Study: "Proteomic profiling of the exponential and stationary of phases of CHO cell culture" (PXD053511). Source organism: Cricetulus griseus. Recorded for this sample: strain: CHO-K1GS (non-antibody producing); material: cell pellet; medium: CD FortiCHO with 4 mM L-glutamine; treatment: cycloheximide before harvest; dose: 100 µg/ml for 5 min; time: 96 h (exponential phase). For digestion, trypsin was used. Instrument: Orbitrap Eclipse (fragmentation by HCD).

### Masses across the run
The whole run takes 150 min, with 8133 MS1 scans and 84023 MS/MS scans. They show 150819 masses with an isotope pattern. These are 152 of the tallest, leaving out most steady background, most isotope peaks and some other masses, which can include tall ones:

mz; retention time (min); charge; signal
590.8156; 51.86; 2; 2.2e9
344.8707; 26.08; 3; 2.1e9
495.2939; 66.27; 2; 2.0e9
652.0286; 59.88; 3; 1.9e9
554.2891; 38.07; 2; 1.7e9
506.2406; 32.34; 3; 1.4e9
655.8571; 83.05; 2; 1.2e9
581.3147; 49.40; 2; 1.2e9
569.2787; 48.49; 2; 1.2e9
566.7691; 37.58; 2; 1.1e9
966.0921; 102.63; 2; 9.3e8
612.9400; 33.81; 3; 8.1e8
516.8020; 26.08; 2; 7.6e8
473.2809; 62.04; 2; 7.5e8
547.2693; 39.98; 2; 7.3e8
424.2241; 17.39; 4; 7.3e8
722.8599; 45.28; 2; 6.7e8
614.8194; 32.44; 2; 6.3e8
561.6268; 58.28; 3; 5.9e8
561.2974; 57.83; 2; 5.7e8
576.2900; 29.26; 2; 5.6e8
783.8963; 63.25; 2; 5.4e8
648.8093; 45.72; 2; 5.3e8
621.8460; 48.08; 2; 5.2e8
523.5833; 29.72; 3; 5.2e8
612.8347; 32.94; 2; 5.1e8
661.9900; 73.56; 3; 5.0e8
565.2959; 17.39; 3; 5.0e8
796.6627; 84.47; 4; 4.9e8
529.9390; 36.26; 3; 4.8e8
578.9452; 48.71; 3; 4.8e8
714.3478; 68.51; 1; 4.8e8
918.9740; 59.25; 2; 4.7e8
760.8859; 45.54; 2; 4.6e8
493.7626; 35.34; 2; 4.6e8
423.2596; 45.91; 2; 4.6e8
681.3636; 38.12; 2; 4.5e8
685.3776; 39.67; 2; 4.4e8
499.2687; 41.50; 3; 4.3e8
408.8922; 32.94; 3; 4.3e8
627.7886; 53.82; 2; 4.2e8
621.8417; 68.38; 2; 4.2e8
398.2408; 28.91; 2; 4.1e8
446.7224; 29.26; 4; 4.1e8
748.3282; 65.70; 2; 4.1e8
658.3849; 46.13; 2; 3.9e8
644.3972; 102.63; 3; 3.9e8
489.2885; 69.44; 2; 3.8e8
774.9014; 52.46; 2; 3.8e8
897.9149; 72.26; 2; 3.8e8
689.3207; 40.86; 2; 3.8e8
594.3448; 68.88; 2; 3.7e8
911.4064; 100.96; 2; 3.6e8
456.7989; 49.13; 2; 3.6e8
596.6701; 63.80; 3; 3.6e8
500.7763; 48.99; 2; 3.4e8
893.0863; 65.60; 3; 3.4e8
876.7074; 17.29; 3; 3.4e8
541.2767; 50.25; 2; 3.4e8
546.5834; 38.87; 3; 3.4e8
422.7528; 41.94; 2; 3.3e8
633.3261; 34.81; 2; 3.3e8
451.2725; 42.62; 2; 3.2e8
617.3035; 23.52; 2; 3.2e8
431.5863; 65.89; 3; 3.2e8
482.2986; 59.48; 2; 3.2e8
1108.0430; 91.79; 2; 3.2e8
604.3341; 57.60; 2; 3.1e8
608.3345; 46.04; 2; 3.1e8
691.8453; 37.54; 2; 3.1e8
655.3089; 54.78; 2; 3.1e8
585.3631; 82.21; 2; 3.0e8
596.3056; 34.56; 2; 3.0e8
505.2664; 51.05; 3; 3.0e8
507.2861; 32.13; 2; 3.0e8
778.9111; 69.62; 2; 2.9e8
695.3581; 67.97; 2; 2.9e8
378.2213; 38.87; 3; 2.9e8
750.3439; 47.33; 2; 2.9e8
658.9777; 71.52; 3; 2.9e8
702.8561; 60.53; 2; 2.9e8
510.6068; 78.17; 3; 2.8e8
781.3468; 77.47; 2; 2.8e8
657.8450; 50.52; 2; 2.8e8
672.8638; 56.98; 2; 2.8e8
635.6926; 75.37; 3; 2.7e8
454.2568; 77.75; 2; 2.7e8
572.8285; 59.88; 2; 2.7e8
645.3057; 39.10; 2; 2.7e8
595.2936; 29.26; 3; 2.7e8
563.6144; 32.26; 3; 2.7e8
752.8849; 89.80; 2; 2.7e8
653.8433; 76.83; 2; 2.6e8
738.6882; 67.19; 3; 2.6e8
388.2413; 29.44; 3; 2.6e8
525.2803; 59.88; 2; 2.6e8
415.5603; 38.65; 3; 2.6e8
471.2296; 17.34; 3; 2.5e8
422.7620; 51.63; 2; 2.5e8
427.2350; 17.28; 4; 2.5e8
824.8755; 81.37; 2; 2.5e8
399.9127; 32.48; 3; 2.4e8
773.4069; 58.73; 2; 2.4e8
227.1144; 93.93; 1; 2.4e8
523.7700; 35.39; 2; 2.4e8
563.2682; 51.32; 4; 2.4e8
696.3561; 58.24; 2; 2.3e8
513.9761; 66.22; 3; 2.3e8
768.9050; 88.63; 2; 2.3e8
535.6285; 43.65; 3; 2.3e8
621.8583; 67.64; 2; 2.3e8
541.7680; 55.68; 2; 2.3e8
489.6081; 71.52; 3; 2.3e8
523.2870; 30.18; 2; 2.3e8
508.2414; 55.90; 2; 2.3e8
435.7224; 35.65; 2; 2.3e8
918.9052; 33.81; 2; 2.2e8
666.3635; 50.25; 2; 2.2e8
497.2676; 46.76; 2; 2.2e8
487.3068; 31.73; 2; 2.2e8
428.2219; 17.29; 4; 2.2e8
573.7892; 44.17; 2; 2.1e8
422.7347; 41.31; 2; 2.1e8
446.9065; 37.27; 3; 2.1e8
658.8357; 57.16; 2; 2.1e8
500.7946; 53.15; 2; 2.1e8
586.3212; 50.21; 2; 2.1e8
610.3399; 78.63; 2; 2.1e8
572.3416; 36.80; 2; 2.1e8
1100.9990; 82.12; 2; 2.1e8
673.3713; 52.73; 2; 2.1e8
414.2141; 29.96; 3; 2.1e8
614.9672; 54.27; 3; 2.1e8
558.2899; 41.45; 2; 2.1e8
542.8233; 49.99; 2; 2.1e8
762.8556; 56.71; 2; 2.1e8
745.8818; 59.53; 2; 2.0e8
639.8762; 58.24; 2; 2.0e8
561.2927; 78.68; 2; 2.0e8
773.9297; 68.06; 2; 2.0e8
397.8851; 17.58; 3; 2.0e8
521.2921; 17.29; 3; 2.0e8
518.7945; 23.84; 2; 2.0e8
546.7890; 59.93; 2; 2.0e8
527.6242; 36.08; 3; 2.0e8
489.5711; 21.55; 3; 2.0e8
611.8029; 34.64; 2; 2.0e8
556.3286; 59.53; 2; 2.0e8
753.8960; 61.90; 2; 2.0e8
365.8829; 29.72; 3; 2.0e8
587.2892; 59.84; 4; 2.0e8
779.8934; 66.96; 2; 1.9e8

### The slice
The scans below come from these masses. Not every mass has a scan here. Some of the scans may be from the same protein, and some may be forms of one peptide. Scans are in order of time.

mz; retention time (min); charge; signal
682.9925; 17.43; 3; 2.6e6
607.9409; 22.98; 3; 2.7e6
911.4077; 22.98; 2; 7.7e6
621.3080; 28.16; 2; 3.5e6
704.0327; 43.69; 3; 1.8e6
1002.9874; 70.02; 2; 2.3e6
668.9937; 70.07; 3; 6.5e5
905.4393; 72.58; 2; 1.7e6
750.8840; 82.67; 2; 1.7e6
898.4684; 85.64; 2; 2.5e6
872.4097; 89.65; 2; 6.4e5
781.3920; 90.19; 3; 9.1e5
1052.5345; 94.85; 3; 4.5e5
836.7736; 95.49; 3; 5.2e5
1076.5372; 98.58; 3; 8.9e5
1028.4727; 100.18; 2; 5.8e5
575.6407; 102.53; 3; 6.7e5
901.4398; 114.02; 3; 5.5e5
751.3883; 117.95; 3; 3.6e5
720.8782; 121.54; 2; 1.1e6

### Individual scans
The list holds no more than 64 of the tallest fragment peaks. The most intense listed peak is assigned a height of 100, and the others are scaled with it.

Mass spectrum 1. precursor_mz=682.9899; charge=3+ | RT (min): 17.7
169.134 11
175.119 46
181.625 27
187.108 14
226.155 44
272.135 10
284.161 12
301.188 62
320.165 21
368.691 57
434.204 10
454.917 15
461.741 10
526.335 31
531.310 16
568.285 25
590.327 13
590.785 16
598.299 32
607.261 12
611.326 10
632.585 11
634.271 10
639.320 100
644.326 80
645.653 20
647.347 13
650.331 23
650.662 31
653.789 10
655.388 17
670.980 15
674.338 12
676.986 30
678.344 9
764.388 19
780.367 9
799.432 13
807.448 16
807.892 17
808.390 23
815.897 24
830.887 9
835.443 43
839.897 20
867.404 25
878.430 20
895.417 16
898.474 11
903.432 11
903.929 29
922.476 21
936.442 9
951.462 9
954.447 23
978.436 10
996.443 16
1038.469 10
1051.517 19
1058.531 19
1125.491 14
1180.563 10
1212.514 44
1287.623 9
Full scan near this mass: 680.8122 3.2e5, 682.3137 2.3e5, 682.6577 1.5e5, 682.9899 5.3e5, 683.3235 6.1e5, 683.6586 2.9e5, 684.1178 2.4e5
Marked peaks:
y3: 301.19
y5: 526.34
y7: 780.37
y8: 867.40
y8^2: 434.20
y9: 996.44
y10: 1125.49
y11: 1212.51
y16^2: 839.90
b2: 272.14
b5: 568.29
b6: 639.32
b6^2: 320.17
b7^2: 368.69
b8: 835.44
b9: 922.48
b9^2: 461.74
b10: 1051.52
b11: 1180.56
b11^2: 590.79
y2-NH3: 187.11
y3-NH3: 284.16
y9-H2O: 978.44
y16-H2O^2: 830.89
a6: 611.33
a8: 807.45
p-H3PO4^3: 650.33
p-H2O^3: 676.99
internal PK: 226.16
p-H3PO4^3 13C: 650.66
Peptide candidates:
#1 DRPAQAPVSEESSS[Phospho]PKPGK [0.85]
#2 DRPAQAPVSEESS[Phospho]SPKPGK [0.10]
Same sequence; the site is what is uncertain.
Protein: WASH complex subunit 2 (Washc2, Q91Y25)

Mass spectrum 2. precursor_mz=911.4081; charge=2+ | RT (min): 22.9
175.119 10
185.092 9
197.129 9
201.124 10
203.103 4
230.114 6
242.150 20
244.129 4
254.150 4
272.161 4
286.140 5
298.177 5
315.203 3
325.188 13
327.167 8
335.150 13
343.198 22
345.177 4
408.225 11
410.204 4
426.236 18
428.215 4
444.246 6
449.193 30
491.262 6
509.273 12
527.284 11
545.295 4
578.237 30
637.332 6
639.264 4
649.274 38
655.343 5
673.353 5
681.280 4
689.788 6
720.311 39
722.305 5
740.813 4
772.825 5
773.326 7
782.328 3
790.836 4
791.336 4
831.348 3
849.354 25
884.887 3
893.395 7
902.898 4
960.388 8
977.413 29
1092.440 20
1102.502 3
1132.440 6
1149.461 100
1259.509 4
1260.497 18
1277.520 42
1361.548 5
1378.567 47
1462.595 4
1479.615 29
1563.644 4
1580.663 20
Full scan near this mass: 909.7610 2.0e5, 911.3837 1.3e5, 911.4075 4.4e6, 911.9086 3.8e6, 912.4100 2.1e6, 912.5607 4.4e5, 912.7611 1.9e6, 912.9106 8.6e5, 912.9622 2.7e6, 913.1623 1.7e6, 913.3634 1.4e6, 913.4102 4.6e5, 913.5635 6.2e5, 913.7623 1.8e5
Marked peaks:
y1: 175.12
y2: 335.15
y3: 449.19
y4: 578.24
y5: 649.27
y6: 720.31
y7: 849.35
y8: 977.41
y9: 1092.44
y10: 1149.46
y11: 1277.52
y11^2: 639.26
y12: 1378.57
y12^2: 689.79
y13: 1479.62
y14: 1580.66
y14^2: 790.84
b3: 242.15
b4: 343.20
b5: 444.25
b6: 545.30
b7: 673.35
b11: 1102.50
y7-H2O: 831.35
y8-NH3: 960.39
y10-NH3: 1132.44
y11-H2O: 1259.51
y11-NH3: 1260.50
y12-NH3: 1361.55
y12-NH3^2: 681.28
y13-NH3: 1462.60
y14-NH3: 1563.64
y14-NH3^2: 782.33
b4-H2O: 325.19
b5-H2O: 426.24
b6-H2O: 527.28
b7-H2O: 655.34
a4: 315.20
p-NH3^2: 902.90
internal TT-H2O: 185.09
internal VT: 201.12
internal TT: 203.10
internal TQ: 230.11
internal AVT-H2O: 254.15
internal AVT: 272.16
y14^2 13C: 791.34
Peptide candidates:
#1 AAVTTTQGDQEAAENC[Carbamidomethyl]R [0.99]
Protein: NOC2 like nucleolar associated transcriptional repressor (Noc2l, G3IJ36)

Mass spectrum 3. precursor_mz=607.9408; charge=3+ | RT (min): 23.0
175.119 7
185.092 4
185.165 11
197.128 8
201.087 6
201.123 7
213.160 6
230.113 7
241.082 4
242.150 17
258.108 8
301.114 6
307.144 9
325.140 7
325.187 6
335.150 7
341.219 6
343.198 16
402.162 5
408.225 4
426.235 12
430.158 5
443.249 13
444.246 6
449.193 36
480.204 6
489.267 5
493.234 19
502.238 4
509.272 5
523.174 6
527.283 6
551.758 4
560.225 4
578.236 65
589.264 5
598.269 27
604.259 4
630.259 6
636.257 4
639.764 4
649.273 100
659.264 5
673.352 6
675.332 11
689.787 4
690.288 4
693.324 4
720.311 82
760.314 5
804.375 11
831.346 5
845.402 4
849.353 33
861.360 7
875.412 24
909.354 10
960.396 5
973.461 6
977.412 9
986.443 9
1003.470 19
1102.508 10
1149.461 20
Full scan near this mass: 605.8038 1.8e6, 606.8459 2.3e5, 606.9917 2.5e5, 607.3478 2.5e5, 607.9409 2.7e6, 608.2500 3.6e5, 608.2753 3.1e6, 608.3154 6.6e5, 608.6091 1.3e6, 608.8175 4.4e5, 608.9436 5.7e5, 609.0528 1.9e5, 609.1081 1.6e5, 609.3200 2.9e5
Same neutral mass as scan 2, in a different charge state and at about the same time. Recurring here: scan 2's y3, y4, y5, y6, y7, y8, y10 and y12^2.
Marked peaks:
y1: 175.12
y2: 335.15
y3: 449.19
y4: 578.24
y5: 649.27
y5^2: 325.14
y6: 720.31
y7: 849.35
y8: 977.41
y10: 1149.46
y12^2: 689.79
b3: 242.15
b4: 343.20
b5: 444.25
b7: 673.35
b9: 845.40
b10: 973.46
b11: 1102.51
y4-H2O: 560.23
y7-H2O: 831.35
y8-H2O^2: 480.20
y11-H2O^2: 630.26
b4-H2O: 325.19
b5-H2O: 426.24
b6-H2O: 527.28
internal EA: 201.09
internal VT: 201.12
internal TQ: 230.11
internal QE: 258.11
internal QGD: 301.11
internal TQGD: 402.16
internal GDQE: 430.16
y12^2 13C: 690.29
Peptide candidates:
#1 AAVTTTQGDQEAAENC[Carbamidomethyl]R [0.99]
Protein: NOC2 like nucleolar associated transcriptional repressor (Noc2l, G3IJ36)
Probably mixed in: IVQAEGEAEAAK [z=2] - b2 213.16, b3 341.22, y5 489.27, y7 675.33, y8 804.38, y9 875.41, y10 1003.47

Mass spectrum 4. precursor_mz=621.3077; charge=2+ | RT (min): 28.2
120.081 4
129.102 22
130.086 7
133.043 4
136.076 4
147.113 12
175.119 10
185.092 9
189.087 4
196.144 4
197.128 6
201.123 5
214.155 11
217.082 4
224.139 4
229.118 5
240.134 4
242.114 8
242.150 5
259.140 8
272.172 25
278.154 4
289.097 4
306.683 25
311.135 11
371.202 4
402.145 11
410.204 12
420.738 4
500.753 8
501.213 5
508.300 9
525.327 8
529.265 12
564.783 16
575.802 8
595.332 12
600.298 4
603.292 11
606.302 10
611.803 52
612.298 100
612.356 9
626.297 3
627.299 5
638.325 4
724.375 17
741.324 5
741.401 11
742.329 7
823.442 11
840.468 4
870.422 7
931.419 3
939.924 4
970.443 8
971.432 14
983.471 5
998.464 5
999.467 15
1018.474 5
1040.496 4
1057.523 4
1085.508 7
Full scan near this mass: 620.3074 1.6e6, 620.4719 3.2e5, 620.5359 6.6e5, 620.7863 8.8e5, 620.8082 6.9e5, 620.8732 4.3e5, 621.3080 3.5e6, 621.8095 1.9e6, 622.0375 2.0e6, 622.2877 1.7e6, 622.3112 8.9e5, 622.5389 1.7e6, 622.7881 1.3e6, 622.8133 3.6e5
Marked peaks:
y1: 175.12
y2: 272.17
y4: 525.33
y5: 612.36
y5^2: 306.68
y6: 741.40
y6^2: 371.20
y7: 840.47
y7^2: 420.74
y8^2: 500.75
y9: 1057.52
y9^2: 529.27
y10^2: 564.78
b2: 185.09
b3: 242.11
b4: 402.15
b5: 501.21
b9: 970.44
y4-NH3: 508.30
y5-NH3: 595.33
y6-NH3: 724.38
y7-NH3: 823.44
y8-NH3: 983.47
y9-NH3: 1040.50
p-H2O^2: 612.30
internal ES-CO: 189.09
internal VE-CO: 201.12
internal ES: 217.08
internal VE: 229.12
internal AGC[Carbamidomethyl]: 289.10
imm(C(cam)): 133.04
Peptide candidates:
#1 [Acetyl]-AAGC[Carbamidomethyl]VESPRPR [0.99]
Protein: DNA-directed RNA polymerase subunit (Polr1f, A0A8C2QC28)

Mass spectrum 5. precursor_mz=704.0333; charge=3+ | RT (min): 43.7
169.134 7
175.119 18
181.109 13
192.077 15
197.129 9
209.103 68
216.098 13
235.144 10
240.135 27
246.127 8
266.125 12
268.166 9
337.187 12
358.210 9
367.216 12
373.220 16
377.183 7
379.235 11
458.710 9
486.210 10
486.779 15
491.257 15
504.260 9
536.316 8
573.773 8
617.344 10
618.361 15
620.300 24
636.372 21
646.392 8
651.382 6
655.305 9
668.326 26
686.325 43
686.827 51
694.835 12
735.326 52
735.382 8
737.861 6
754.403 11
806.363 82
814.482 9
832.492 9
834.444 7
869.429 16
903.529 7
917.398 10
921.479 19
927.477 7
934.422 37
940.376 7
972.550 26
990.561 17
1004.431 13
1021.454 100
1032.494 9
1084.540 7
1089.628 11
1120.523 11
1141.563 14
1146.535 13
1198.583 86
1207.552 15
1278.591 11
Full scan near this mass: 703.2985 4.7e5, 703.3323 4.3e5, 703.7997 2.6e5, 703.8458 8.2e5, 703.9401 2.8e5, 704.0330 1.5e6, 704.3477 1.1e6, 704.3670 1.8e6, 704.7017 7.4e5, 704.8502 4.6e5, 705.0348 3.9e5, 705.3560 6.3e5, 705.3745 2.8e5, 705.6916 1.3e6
Marked peaks:
y1: 175.12
y4: 491.26
y5: 620.30
y6: 735.33
y7: 806.36
y8: 934.42
y9: 1021.45
y10: 1120.52
y11: 1207.55
y12: 1278.59
y14^2: 737.86
b6: 636.37
b7^2: 367.22
b8: 832.49
b9: 903.53
b10: 990.56
b11: 1089.63
y8-NH3: 917.40
y8-H2O^2: 458.71
y9-NH3: 1004.43
b2-H2O: 240.14
b3-H2O: 337.19
b6-H2O: 618.36
b7-H2O^2: 358.21
b8-H2O: 814.48
b10-H2O: 972.55
b10-H2O^2: 486.78
b11-H2O^2: 536.32
internal PV-CO: 169.13
internal PV: 197.13
internal SQ: 216.10
internal PVA: 268.17
internal PAPL: 379.24
Peptide candidates:
#1 EKPAPLPVASVSQADENTTR [0.99]
Protein: WASH complex subunit 2 (Washc2, Q91Y25)

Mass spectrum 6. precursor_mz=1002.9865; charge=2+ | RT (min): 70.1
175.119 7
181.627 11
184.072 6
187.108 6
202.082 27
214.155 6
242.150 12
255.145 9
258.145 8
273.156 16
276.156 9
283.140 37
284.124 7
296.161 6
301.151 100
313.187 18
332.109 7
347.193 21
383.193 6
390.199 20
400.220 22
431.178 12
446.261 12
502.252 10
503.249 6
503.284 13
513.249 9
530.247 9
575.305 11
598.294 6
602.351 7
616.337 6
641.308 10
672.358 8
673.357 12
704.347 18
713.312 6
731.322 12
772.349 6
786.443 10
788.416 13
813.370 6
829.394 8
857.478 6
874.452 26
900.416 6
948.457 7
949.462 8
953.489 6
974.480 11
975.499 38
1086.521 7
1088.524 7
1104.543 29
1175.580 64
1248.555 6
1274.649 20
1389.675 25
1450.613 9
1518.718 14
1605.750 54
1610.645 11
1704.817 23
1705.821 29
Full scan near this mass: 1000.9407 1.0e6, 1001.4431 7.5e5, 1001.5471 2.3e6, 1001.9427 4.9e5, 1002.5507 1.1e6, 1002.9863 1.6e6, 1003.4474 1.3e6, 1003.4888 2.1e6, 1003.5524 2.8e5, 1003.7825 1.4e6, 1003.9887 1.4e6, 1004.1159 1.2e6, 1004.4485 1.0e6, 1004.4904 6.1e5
Marked peaks:
y2: 276.16
y3: 347.19
y4: 446.26
y5: 575.31
y6: 704.35
y8: 874.45
y9: 975.50
y10: 1104.54
y11: 1175.58
y12: 1274.65
y13: 1389.68
y14: 1518.72
y15: 1605.75
y16: 1704.82
b2: 202.08
b3: 301.15
b4: 400.22
b7: 731.32
y2-H2O: 258.15
b2-H2O: 184.07
b3-H2O: 283.14
b3-NH3: 284.12
b4-NH3: 383.19
b7-H2O: 713.31
b8-NH3: 813.37
a3: 273.16
internal SV: 187.11
internal SED: 332.11
internal VSED: 431.18
y16 13C: 1705.82
Peptide candidates:
#1 NSVVSEDVAETGIEEVAEK [0.99]
Protein: DNA-directed RNA polymerase subunit (Polr1f, A0A8C2QC28)

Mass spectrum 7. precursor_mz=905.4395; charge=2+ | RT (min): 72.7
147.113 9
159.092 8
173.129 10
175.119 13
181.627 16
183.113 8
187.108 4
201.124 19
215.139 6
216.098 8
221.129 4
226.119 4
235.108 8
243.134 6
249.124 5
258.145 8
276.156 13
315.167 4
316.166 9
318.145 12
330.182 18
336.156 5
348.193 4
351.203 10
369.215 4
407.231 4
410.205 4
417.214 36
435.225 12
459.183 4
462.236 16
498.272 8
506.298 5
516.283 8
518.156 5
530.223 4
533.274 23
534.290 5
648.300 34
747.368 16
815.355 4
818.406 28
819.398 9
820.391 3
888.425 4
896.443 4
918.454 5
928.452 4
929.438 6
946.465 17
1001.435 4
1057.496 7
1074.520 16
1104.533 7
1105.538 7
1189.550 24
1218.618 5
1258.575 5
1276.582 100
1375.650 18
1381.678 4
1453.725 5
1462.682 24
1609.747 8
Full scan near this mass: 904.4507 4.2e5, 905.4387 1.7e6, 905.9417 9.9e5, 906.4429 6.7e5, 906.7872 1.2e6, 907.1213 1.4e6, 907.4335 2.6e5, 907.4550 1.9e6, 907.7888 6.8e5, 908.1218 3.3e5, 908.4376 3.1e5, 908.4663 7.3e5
Marked peaks:
y1: 147.11
y2: 276.16
y3: 462.24
y4: 533.27
y5: 648.30
y6: 747.37
y7: 818.41
y8: 946.47
y9: 1074.52
y10: 1189.55
y11: 1276.58
y12: 1375.65
y13: 1462.68
y14: 1609.75
b2: 201.12
b3: 348.19
b4: 435.23
b5: 534.29
y2-H2O: 258.15
y8-H2O: 928.45
y8-NH3: 929.44
y9-NH3: 1057.50
y11-H2O: 1258.58
b2-H2O: 183.11
b3-H2O: 330.18
b4-H2O: 417.21
b5-H2O: 516.28
a2: 173.13
a4: 407.23
a5: 506.30
internal SV: 187.11
internal TF-CO: 221.13
internal FS: 235.11
internal TF: 249.12
internal TFS-H2O: 318.15
internal TFS: 336.16
internal SDQQ: 459.18
imm(W): 159.09
Peptide candidates:
#1 VTFSVSDQQAVDAWEK [0.99]
Protein: NOC2 like nucleolar associated transcriptional repressor (Noc2l, G3IJ36)

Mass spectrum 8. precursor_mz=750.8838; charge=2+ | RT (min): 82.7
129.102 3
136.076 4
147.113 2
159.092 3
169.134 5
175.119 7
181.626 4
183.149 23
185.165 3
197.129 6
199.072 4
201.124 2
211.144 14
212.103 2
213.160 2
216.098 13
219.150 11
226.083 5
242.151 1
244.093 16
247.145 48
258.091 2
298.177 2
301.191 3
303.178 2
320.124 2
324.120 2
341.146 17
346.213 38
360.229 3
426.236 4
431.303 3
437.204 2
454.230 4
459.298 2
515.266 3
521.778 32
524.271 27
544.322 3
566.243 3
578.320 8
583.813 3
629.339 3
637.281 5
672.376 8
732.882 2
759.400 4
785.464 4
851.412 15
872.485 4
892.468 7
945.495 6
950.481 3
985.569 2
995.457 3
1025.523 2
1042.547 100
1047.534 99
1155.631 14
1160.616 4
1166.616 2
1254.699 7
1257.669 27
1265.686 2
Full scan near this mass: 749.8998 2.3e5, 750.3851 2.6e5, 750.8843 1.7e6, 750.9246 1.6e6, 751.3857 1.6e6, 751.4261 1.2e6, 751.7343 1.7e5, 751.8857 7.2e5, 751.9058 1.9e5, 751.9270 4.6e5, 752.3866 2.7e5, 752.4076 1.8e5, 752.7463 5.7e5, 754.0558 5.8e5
Marked peaks:
y1: 175.12
y4: 566.24
y5: 637.28
y7: 851.41
y8: 950.48
y9: 1047.53
y9^2: 524.27
y10: 1160.62
y11: 1257.67
y11^2: 629.34
b2: 244.09
b3: 341.15
b4: 454.23
y9-H2O^2: 515.27
b2-H2O: 226.08
b3-NH3: 324.12
b4-NH3: 437.20
a2: 216.10
a4: 426.24
internal PVT: 298.18
Peptide candidates:
#1 NEPIPVTLAMMER [0.99]
Protein: NOC2 like nucleolar associated transcriptional repressor (Noc2l, G3IJ36)
Probably mixed in: VFVLPC[Carbamidomethyl]IQQIQR [z=2] - b2 247.15, y2 303.18, b3 346.21, b4 459.30, y4 544.32, y5 672.38, y6 785.46, y7 945.50, y8 1042.55, y9 1155.63, y10 1254.70

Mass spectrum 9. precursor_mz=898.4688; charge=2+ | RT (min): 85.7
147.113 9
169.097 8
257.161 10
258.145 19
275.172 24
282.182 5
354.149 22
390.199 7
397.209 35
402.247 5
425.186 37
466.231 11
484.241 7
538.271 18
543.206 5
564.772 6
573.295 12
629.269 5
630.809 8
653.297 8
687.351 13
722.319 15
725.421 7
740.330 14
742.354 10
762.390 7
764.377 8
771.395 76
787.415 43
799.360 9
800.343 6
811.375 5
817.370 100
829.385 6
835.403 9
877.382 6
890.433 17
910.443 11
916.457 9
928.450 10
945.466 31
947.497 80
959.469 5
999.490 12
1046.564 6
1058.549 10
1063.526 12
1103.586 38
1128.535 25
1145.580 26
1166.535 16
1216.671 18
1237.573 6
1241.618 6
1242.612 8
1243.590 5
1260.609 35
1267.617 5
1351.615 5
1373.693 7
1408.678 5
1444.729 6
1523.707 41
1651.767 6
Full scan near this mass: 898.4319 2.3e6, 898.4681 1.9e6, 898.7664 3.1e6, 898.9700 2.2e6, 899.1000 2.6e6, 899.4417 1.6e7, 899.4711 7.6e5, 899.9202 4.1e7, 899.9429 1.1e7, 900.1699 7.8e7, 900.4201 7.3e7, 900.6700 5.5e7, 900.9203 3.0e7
Marked peaks:
y3: 402.25
y8: 947.50
y9: 1046.56
y10: 1103.59
y11: 1216.67
Peptide candidates:
#1 YSESLLGVPVAYDNIR [0.90]
Protein: DNA-directed RNA polymerase subunit (Polr1f, A0A8C2QC28)

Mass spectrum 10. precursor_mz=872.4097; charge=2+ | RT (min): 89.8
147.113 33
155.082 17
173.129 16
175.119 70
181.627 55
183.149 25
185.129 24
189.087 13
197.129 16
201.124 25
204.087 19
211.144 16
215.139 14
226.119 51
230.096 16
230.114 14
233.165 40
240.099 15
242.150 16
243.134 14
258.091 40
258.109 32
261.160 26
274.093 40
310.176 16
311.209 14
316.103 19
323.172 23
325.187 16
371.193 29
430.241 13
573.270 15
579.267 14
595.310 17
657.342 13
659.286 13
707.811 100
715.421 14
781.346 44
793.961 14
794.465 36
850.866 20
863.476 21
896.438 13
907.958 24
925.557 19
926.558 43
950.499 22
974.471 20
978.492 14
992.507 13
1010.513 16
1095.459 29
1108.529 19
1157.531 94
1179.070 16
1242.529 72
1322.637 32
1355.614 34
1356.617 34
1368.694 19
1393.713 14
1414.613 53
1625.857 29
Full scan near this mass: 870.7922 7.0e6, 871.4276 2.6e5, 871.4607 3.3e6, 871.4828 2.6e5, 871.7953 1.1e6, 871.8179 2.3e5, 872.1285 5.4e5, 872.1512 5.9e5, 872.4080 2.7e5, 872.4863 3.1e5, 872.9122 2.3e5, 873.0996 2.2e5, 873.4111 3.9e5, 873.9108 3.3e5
Marked peaks:
y1: 175.12
y9: 1095.46
y10: 1242.53
y11: 1355.61
b2: 189.09
b3-H2O: 258.11
b4-H2O: 371.19
y11 13C: 1356.62
Peptide candidates:
#1 STSIIFDDEEGDLFR [0.90]
Protein: WASH complex subunit 2 (Washc2, Q91Y25)

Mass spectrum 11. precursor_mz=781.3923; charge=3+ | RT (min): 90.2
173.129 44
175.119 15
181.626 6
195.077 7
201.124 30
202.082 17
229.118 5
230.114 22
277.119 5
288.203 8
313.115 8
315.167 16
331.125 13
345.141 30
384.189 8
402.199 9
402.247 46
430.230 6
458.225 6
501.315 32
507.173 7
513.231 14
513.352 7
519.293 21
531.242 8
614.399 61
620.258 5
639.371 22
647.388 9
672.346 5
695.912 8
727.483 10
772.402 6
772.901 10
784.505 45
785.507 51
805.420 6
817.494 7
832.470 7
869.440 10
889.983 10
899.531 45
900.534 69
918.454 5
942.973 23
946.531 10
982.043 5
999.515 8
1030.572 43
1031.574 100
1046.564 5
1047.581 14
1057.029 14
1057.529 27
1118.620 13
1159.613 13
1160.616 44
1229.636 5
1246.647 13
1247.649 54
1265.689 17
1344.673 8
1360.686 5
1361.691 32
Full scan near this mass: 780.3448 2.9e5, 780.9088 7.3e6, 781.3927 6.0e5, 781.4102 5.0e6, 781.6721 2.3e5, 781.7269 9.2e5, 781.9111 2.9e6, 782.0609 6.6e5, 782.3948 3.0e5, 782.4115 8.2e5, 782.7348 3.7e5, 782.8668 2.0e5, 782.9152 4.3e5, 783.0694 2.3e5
Marked peaks:
y4: 519.29
y5: 647.39
y7: 817.49
y8: 946.53
y9: 1047.58
y10: 1118.62
y11: 1265.69
y15^2: 869.44
y16^2: 942.97
y17^2: 999.52
y18^2: 1057.03
b2: 230.11
b3: 345.14
b4: 458.23
a4: 430.23
internal FEDD: 507.17
y18^2 13C: 1057.53
Peptide candidates:
#1 TQDIFEDDIFATEAVKPFQK [0.99]
Protein: WASH complex subunit 2 (Washc2, Q91Y25)
Probably mixed in: SLNSEMDGILVNLR [z=2] - y1 175.12, b2 201.12, y2 288.20, b3 315.17, b4 402.20, y3 402.25, y4 501.32, b5 531.24, y5 614.40, y6 727.48, y7 784.51, y8 899.53, y9 1030.57, y10 1159.61, y11 1246.65, y12 1360.69

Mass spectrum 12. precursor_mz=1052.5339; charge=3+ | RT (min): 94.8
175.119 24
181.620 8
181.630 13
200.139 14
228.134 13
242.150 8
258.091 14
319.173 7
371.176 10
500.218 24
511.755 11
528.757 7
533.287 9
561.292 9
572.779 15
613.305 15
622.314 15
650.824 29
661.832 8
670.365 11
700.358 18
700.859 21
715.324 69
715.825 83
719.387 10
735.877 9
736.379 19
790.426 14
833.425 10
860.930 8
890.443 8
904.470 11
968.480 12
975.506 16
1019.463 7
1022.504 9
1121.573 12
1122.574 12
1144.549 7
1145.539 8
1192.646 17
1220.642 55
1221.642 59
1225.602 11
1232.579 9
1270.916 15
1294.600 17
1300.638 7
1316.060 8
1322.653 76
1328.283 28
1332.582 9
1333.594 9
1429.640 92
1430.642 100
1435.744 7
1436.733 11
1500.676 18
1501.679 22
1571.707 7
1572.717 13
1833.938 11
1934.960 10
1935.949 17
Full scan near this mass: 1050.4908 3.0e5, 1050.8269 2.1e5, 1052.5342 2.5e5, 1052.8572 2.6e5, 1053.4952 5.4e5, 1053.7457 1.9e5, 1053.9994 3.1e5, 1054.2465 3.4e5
Marked peaks:
y1: 175.12
y3: 319.17
y8: 833.43
y9: 904.47
y10: 975.51
y12: 1225.60
y12^2: 613.31
y13: 1322.65
y13^2: 661.83
y14: 1435.74
y18: 1934.96
b12: 1022.50
b12^2: 511.76
b13: 1121.57
b13^2: 561.29
b14: 1220.64
y22-NH3^2: 1122.57
a14: 1192.65
internal AGV: 228.13
internal PC[Carbamidomethyl]L: 371.18
internal PC[Carbamidomethyl]LE: 500.22
b14 13C: 1221.64
y18 13C: 1935.95
Peptide candidates:
#1 AGSERPAAGPAGVVPC[Carbamidomethyl]LELPSYAAAC[Carbamidomethyl]ALVSGR via the M+1 peak [0.90]
Protein: DNA-directed RNA polymerase subunit (Polr1f, A0A8C2QC28)

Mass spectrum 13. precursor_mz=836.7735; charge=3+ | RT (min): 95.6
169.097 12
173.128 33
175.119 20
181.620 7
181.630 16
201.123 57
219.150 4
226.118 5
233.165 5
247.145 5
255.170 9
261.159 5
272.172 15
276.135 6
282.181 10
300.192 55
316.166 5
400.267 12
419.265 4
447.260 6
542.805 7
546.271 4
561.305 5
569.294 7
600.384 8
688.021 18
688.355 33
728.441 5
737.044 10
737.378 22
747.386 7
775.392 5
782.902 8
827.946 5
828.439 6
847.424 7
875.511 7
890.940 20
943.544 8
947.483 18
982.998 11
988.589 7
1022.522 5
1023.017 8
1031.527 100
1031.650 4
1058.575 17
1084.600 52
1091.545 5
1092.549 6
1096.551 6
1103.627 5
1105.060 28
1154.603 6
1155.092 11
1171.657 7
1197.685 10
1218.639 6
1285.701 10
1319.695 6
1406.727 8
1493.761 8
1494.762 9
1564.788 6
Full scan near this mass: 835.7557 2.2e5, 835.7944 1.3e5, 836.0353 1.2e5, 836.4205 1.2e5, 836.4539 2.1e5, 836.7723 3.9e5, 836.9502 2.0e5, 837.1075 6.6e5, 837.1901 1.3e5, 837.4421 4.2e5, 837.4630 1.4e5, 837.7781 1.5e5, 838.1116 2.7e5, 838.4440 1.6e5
Marked peaks:
y1: 175.12
y2: 272.17
y3: 400.27
y5: 600.38
y7: 875.51
y8: 988.59
y9: 1103.63
y10: 1218.64
y11: 1319.70
y12: 1406.73
y13: 1493.76
y13^2: 747.39
y14: 1564.79
y14^2: 782.90
y15^2: 847.42
y16^2: 890.94
y17^2: 947.48
y18^2: 983.00
y19^2: 1031.53
y20^2: 1105.06
y20^3: 737.04
y21^2: 1154.60
b2: 201.12
b3: 300.19
b4: 447.26
b7: 728.44
y19-H2O^2: 1022.52
y19-NH3^2: 1023.02
y20-NH3^2: 1096.55
b3-H2O: 282.18
a2: 173.13
a4: 419.27
internal PA: 169.10
internal VF-CO: 219.15
internal LF-CO: 233.17
internal VF: 247.15
internal LF: 261.16
internal FQ: 276.14
internal FPA: 316.17
internal PALSEA: 569.29
y20^3 13C: 737.38
y13 13C: 1494.76
Peptide candidates:
#1 SLVFPALSEASSTDDLFQTVKPR [0.99]
Protein: WASH complex subunit 2 (Washc2, Q91Y25)

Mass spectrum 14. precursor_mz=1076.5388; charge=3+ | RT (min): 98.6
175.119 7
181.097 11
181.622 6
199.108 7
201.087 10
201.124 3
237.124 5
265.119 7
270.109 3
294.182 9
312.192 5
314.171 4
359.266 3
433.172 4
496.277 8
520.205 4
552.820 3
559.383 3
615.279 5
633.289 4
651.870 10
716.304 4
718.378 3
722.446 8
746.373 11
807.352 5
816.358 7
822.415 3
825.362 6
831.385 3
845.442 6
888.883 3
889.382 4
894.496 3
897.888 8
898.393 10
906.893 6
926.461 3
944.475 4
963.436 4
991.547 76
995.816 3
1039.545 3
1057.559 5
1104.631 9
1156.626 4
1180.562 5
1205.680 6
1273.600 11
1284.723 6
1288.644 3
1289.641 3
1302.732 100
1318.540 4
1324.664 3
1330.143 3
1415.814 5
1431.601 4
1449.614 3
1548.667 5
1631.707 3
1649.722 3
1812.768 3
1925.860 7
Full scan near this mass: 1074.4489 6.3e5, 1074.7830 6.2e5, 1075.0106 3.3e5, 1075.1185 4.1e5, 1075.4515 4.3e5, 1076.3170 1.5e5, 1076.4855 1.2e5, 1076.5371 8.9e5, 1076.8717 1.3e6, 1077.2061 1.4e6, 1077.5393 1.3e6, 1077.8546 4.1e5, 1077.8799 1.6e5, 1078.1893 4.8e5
Marked peaks:
y1: 175.12
y7: 894.50
y8: 991.55
y8^2: 496.28
y9: 1104.63
y9^2: 552.82
y10: 1205.68
internal TLP-H2O: 294.18
internal TLP: 312.19
Peptide candidates:
#1 QMYIM[Oxidation]YVRNC[Carbamidomethyl]KFTSPSTLPLISFMQR [0.35]
#2 QM[Oxidation]YIMYVRNC[Carbamidomethyl]KFTSSPTLPLISFMQR [0.20]
#3 QM[Oxidation]YIMYVRNC[Carbamidomethyl]KFTSPSTLPLISFMQR [0.10]
#4 none of these [0.35]
Protein: NOC2 like nucleolar associated transcriptional repressor (Noc2l, G3IJ36), if the peptide is right

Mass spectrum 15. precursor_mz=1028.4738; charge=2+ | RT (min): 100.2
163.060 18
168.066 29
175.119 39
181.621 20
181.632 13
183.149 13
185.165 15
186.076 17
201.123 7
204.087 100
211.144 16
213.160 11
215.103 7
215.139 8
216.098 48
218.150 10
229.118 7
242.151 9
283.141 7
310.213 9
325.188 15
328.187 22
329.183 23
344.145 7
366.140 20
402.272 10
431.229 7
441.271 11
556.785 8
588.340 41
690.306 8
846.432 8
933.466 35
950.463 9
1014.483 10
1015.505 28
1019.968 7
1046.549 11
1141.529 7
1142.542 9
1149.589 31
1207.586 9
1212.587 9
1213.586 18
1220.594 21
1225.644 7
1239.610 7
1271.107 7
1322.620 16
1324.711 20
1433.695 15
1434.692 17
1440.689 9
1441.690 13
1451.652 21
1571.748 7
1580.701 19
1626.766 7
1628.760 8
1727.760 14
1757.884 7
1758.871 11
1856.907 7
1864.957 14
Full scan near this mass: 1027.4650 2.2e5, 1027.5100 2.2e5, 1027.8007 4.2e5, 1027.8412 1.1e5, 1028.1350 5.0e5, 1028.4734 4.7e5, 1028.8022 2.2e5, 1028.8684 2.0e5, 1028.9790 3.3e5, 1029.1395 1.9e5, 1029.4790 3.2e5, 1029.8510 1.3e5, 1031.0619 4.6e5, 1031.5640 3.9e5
Marked peaks:
y2: 218.15
y4: 402.27
y11: 1207.59
y12: 1322.62
y13: 1451.65
y14: 1580.70
y15: 1727.76
b2: 216.10
b3: 329.18
y2-NH3: 201.12
p-NH3^2: 1019.97
Peptide candidates:
#1 TNLFEEDDDEADLFAIAK [0.90]
Protein: WASH complex subunit 2 (Washc2, Q91Y25)

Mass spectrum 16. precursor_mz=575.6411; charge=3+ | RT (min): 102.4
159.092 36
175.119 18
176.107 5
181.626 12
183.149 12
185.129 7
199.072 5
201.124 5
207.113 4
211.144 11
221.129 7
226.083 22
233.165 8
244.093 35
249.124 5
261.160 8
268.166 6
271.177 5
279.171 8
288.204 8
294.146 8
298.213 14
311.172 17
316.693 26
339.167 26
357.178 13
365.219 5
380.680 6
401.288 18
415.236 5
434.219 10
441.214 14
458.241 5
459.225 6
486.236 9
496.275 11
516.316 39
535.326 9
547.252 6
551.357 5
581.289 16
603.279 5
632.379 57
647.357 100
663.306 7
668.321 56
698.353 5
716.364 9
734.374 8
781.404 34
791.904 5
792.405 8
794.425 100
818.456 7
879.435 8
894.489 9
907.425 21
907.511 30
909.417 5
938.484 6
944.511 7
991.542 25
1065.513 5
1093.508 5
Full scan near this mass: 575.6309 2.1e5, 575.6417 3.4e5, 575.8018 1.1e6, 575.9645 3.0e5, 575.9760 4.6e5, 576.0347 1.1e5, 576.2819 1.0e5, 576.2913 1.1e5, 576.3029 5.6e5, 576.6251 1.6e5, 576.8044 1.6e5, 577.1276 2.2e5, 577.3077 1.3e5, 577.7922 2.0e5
Marked peaks:
y1: 175.12
y3: 434.22
y4: 581.29
y5: 668.32
y6: 781.40
y7: 894.49
y8: 991.54
y8^2: 496.28
b2: 249.12
b7: 734.37
b9: 944.51
b6-H2O: 603.28
b7-H2O: 716.36
a2: 221.13
Peptide candidates:
#1 FTSPSTLPLISFMQR [0.99]
Protein: NOC2 like nucleolar associated transcriptional repressor (Noc2l, G3IJ36)
Probably mixed in: ENLFMDLLR [z=2] - b2 244.09, y2 288.20, b3 357.18, y3 401.29, y4 516.32, y5 647.36, y6 794.43, y7 907.51

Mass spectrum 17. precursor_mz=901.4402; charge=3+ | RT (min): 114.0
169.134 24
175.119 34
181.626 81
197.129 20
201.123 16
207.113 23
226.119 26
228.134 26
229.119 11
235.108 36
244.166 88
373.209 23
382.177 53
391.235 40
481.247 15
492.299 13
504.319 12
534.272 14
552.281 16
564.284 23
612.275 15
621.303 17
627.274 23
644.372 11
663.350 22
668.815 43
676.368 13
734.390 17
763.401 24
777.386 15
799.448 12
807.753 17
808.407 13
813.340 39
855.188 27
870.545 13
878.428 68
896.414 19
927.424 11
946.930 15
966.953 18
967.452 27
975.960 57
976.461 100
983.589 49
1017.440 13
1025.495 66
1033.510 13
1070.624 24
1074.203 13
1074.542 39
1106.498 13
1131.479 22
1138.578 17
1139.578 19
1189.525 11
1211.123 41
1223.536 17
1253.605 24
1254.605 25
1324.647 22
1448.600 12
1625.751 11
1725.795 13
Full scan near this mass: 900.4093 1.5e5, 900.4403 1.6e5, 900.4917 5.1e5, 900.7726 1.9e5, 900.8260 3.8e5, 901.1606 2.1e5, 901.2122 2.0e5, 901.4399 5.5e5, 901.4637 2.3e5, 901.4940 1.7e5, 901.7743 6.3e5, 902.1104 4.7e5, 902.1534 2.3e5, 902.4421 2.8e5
Marked peaks:
y2: 244.17
y3: 391.24
y4: 504.32
y6: 676.37
y7: 763.40
y8: 878.43
y9: 1025.50
y10: 1138.58
y11: 1253.61
y12: 1324.65
y16: 1725.80
y17^2: 927.42
y18^2: 975.96
b2: 235.11
b3: 382.18
b4: 481.25
b5: 552.28
y18-H2O^2: 966.95
y18-NH3^2: 967.45
b5-H2O: 534.27
b6-H2O: 621.30
b7-H2O: 734.39
a2: 207.11
internal SL: 201.12
internal PQ: 226.12
internal DL: 229.12
internal PQTGNE: 627.27
y18^2 13C: 976.46
y10 13C: 1139.58
y11 13C: 1254.61
Peptide candidates:
#1 SFFVASLPQTGNEADLFDSGDIFPK [0.99]
Protein: WASH complex subunit 2 (Washc2, Q91Y25)

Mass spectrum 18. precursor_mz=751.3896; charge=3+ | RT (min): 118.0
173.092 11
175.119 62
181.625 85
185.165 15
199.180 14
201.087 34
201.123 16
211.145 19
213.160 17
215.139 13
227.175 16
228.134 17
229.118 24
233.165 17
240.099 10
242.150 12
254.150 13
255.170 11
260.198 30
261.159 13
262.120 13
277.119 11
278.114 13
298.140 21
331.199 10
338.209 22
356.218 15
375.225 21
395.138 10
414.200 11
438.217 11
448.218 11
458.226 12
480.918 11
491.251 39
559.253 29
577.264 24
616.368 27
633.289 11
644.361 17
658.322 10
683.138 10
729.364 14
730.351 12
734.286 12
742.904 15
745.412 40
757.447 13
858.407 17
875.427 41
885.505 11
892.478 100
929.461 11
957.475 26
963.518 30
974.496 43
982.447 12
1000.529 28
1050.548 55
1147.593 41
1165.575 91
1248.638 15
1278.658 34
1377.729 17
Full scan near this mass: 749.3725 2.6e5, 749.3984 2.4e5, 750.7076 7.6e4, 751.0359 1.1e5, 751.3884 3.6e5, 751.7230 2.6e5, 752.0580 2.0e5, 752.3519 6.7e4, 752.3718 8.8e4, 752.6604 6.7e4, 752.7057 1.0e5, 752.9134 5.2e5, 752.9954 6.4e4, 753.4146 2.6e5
Marked peaks:
y2: 260.20
y3: 375.23
y5: 616.37
y6: 745.41
y7: 892.48
y8: 963.52
y9: 1050.55
y10: 1165.58
y11: 1278.66
y12: 1377.73
b2: 201.09
b4: 414.20
b5: 577.26
b8: 875.43
b9: 974.50
b5-H2O: 559.25
b7-H2O: 729.36
b8-NH3: 858.41
b9-NH3: 957.48
a2: 173.09
internal VL-CO: 185.17
internal LD-CO: 201.12
internal VL: 213.16
internal QV: 228.13
internal LD: 229.12
internal LQ: 242.15
internal FE: 277.12
internal NY: 278.11
internal AVNY: 448.22
Peptide candidates:
#1 EAVNYGLQVLDSAFEQLDIK [0.99]
Protein: WASH complex subunit 2 (Washc2, Q91Y25)

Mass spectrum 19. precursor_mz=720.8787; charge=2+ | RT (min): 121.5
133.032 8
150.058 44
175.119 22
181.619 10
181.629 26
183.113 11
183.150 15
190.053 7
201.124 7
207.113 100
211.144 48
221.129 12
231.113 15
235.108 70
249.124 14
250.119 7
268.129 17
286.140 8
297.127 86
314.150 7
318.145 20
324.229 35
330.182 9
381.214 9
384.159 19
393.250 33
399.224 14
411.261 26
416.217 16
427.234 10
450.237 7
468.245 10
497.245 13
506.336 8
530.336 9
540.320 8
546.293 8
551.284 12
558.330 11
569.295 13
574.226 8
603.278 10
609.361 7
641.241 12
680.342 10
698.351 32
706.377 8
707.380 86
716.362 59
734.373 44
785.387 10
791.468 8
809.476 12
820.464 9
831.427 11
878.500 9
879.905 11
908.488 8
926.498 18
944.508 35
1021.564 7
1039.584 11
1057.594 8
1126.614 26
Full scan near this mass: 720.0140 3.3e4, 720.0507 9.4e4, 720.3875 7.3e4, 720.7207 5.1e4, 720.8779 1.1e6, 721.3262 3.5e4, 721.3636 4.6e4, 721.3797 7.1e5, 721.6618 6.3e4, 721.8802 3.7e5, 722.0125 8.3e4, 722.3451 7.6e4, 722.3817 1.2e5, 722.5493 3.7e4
Against scan 16, this peptide measures about 284.16 Da lighter. Shared peaks include that scan's b2, b7 and b9. Shifted by that mass: that scan's y3 to 150.06 (y1 here), y4 to 297.13 (y2 here), y5 to 384.16 (y3 here), y6 to 497.25 (y4 here), y8 to 707.38 (y6 here).
Marked peaks:
y1: 150.06
y2: 297.13
y3: 384.16
y4: 497.25
y6: 707.38
y7: 820.46
b2: 249.12
b7: 734.37
b8: 831.43
b9: 944.51
b10: 1057.59
b2-H2O: 231.11
b3-H2O: 318.15
b6-H2O: 603.28
b7-H2O: 716.36
b9-H2O: 926.50
b10-H2O: 1039.58
b11-H2O: 1126.61
a2: 221.13
a7: 706.38
internal IS-H2O: 183.11
internal LP-CO: 183.15
internal IS: 201.12
internal SF-CO: 207.11
internal LP: 211.14
internal SF: 235.11
internal TSP-H2O: 268.13
internal TSP: 286.14
internal LPL: 324.23
internal PSTL: 399.22
internal PLIS: 411.26
internal PLISF: 558.33
internal PSTLPL: 609.36
Peptide candidates:
#1 FTSPSTLPLISFM [0.99]
Protein: NOC2 like nucleolar associated transcriptional repressor (Noc2l, G3IJ36)

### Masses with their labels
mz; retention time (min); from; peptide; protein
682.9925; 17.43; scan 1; DRPAQAPVSEESSS[Phospho]PKPGK (site uncertain); Washc2
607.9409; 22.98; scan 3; AAVTTTQGDQEAAENC[Carbamidomethyl]R; Noc2l
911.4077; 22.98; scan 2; AAVTTTQGDQEAAENC[Carbamidomethyl]R; Noc2l
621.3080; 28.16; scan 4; [Acetyl]-AAGC[Carbamidomethyl]VESPRPR; Polr1f
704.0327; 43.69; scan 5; EKPAPLPVASVSQADENTTR; Washc2
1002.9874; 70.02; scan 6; NSVVSEDVAETGIEEVAEK; Polr1f
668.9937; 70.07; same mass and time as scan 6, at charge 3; NSVVSEDVAETGIEEVAEK; Polr1f
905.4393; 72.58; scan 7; VTFSVSDQQAVDAWEK; Noc2l
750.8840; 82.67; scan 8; NEPIPVTLAMMER; Noc2l
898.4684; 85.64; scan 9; YSESLLGVPVAYDNIR; Polr1f
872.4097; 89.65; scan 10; STSIIFDDEEGDLFR; Washc2
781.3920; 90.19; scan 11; TQDIFEDDIFATEAVKPFQK; Washc2
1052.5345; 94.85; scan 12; AGSERPAAGPAGVVPC[Carbamidomethyl]LELPSYAAAC[Carbamidomethyl]ALVSGR via the M+1 peak; Polr1f
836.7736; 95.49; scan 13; SLVFPALSEASSTDDLFQTVKPR; Washc2
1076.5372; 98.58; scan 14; QMYIM[Oxidation]YVRNC[Carbamidomethyl]KFTSPSTLPLISFMQR (only a guess); Noc2l, if the peptide is right
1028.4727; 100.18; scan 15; TNLFEEDDDEADLFAIAK; Washc2
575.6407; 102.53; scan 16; FTSPSTLPLISFMQR; Noc2l
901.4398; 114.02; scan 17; SFFVASLPQTGNEADLFDSGDIFPK; Washc2
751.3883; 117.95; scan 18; EAVNYGLQVLDSAFEQLDIK; Washc2
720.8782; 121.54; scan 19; FTSPSTLPLISFM; Noc2l

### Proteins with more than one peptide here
- Scans 1, 5, 10, 11, 13, 15, 17 and 18: 8 peptides of WASH complex subunit 2 (Washc2, Q91Y25). These scans cover residues 134-153, 374-392, 460-494, 644-661, 1092-1116, 1145-1167 and 1207-1226 of its 1317 residues.
- Scans 2, 3, 7, 8, 16 and 19: 5 peptides of NOC2 like nucleolar associated transcriptional repressor (Noc2l, G3IJ36). These scans cover residues 145-157, 180-196, 347-361 and 592-607 of its 748 residues. Scan 14 may belong here too.
- Scans 4, 6, 9 and 12: 4 peptides of DNA-directed RNA polymerase subunit (Polr1f, A0A8C2QC28). These scans cover residues 2-44, 82-97 and 207-225 of its 329 residues.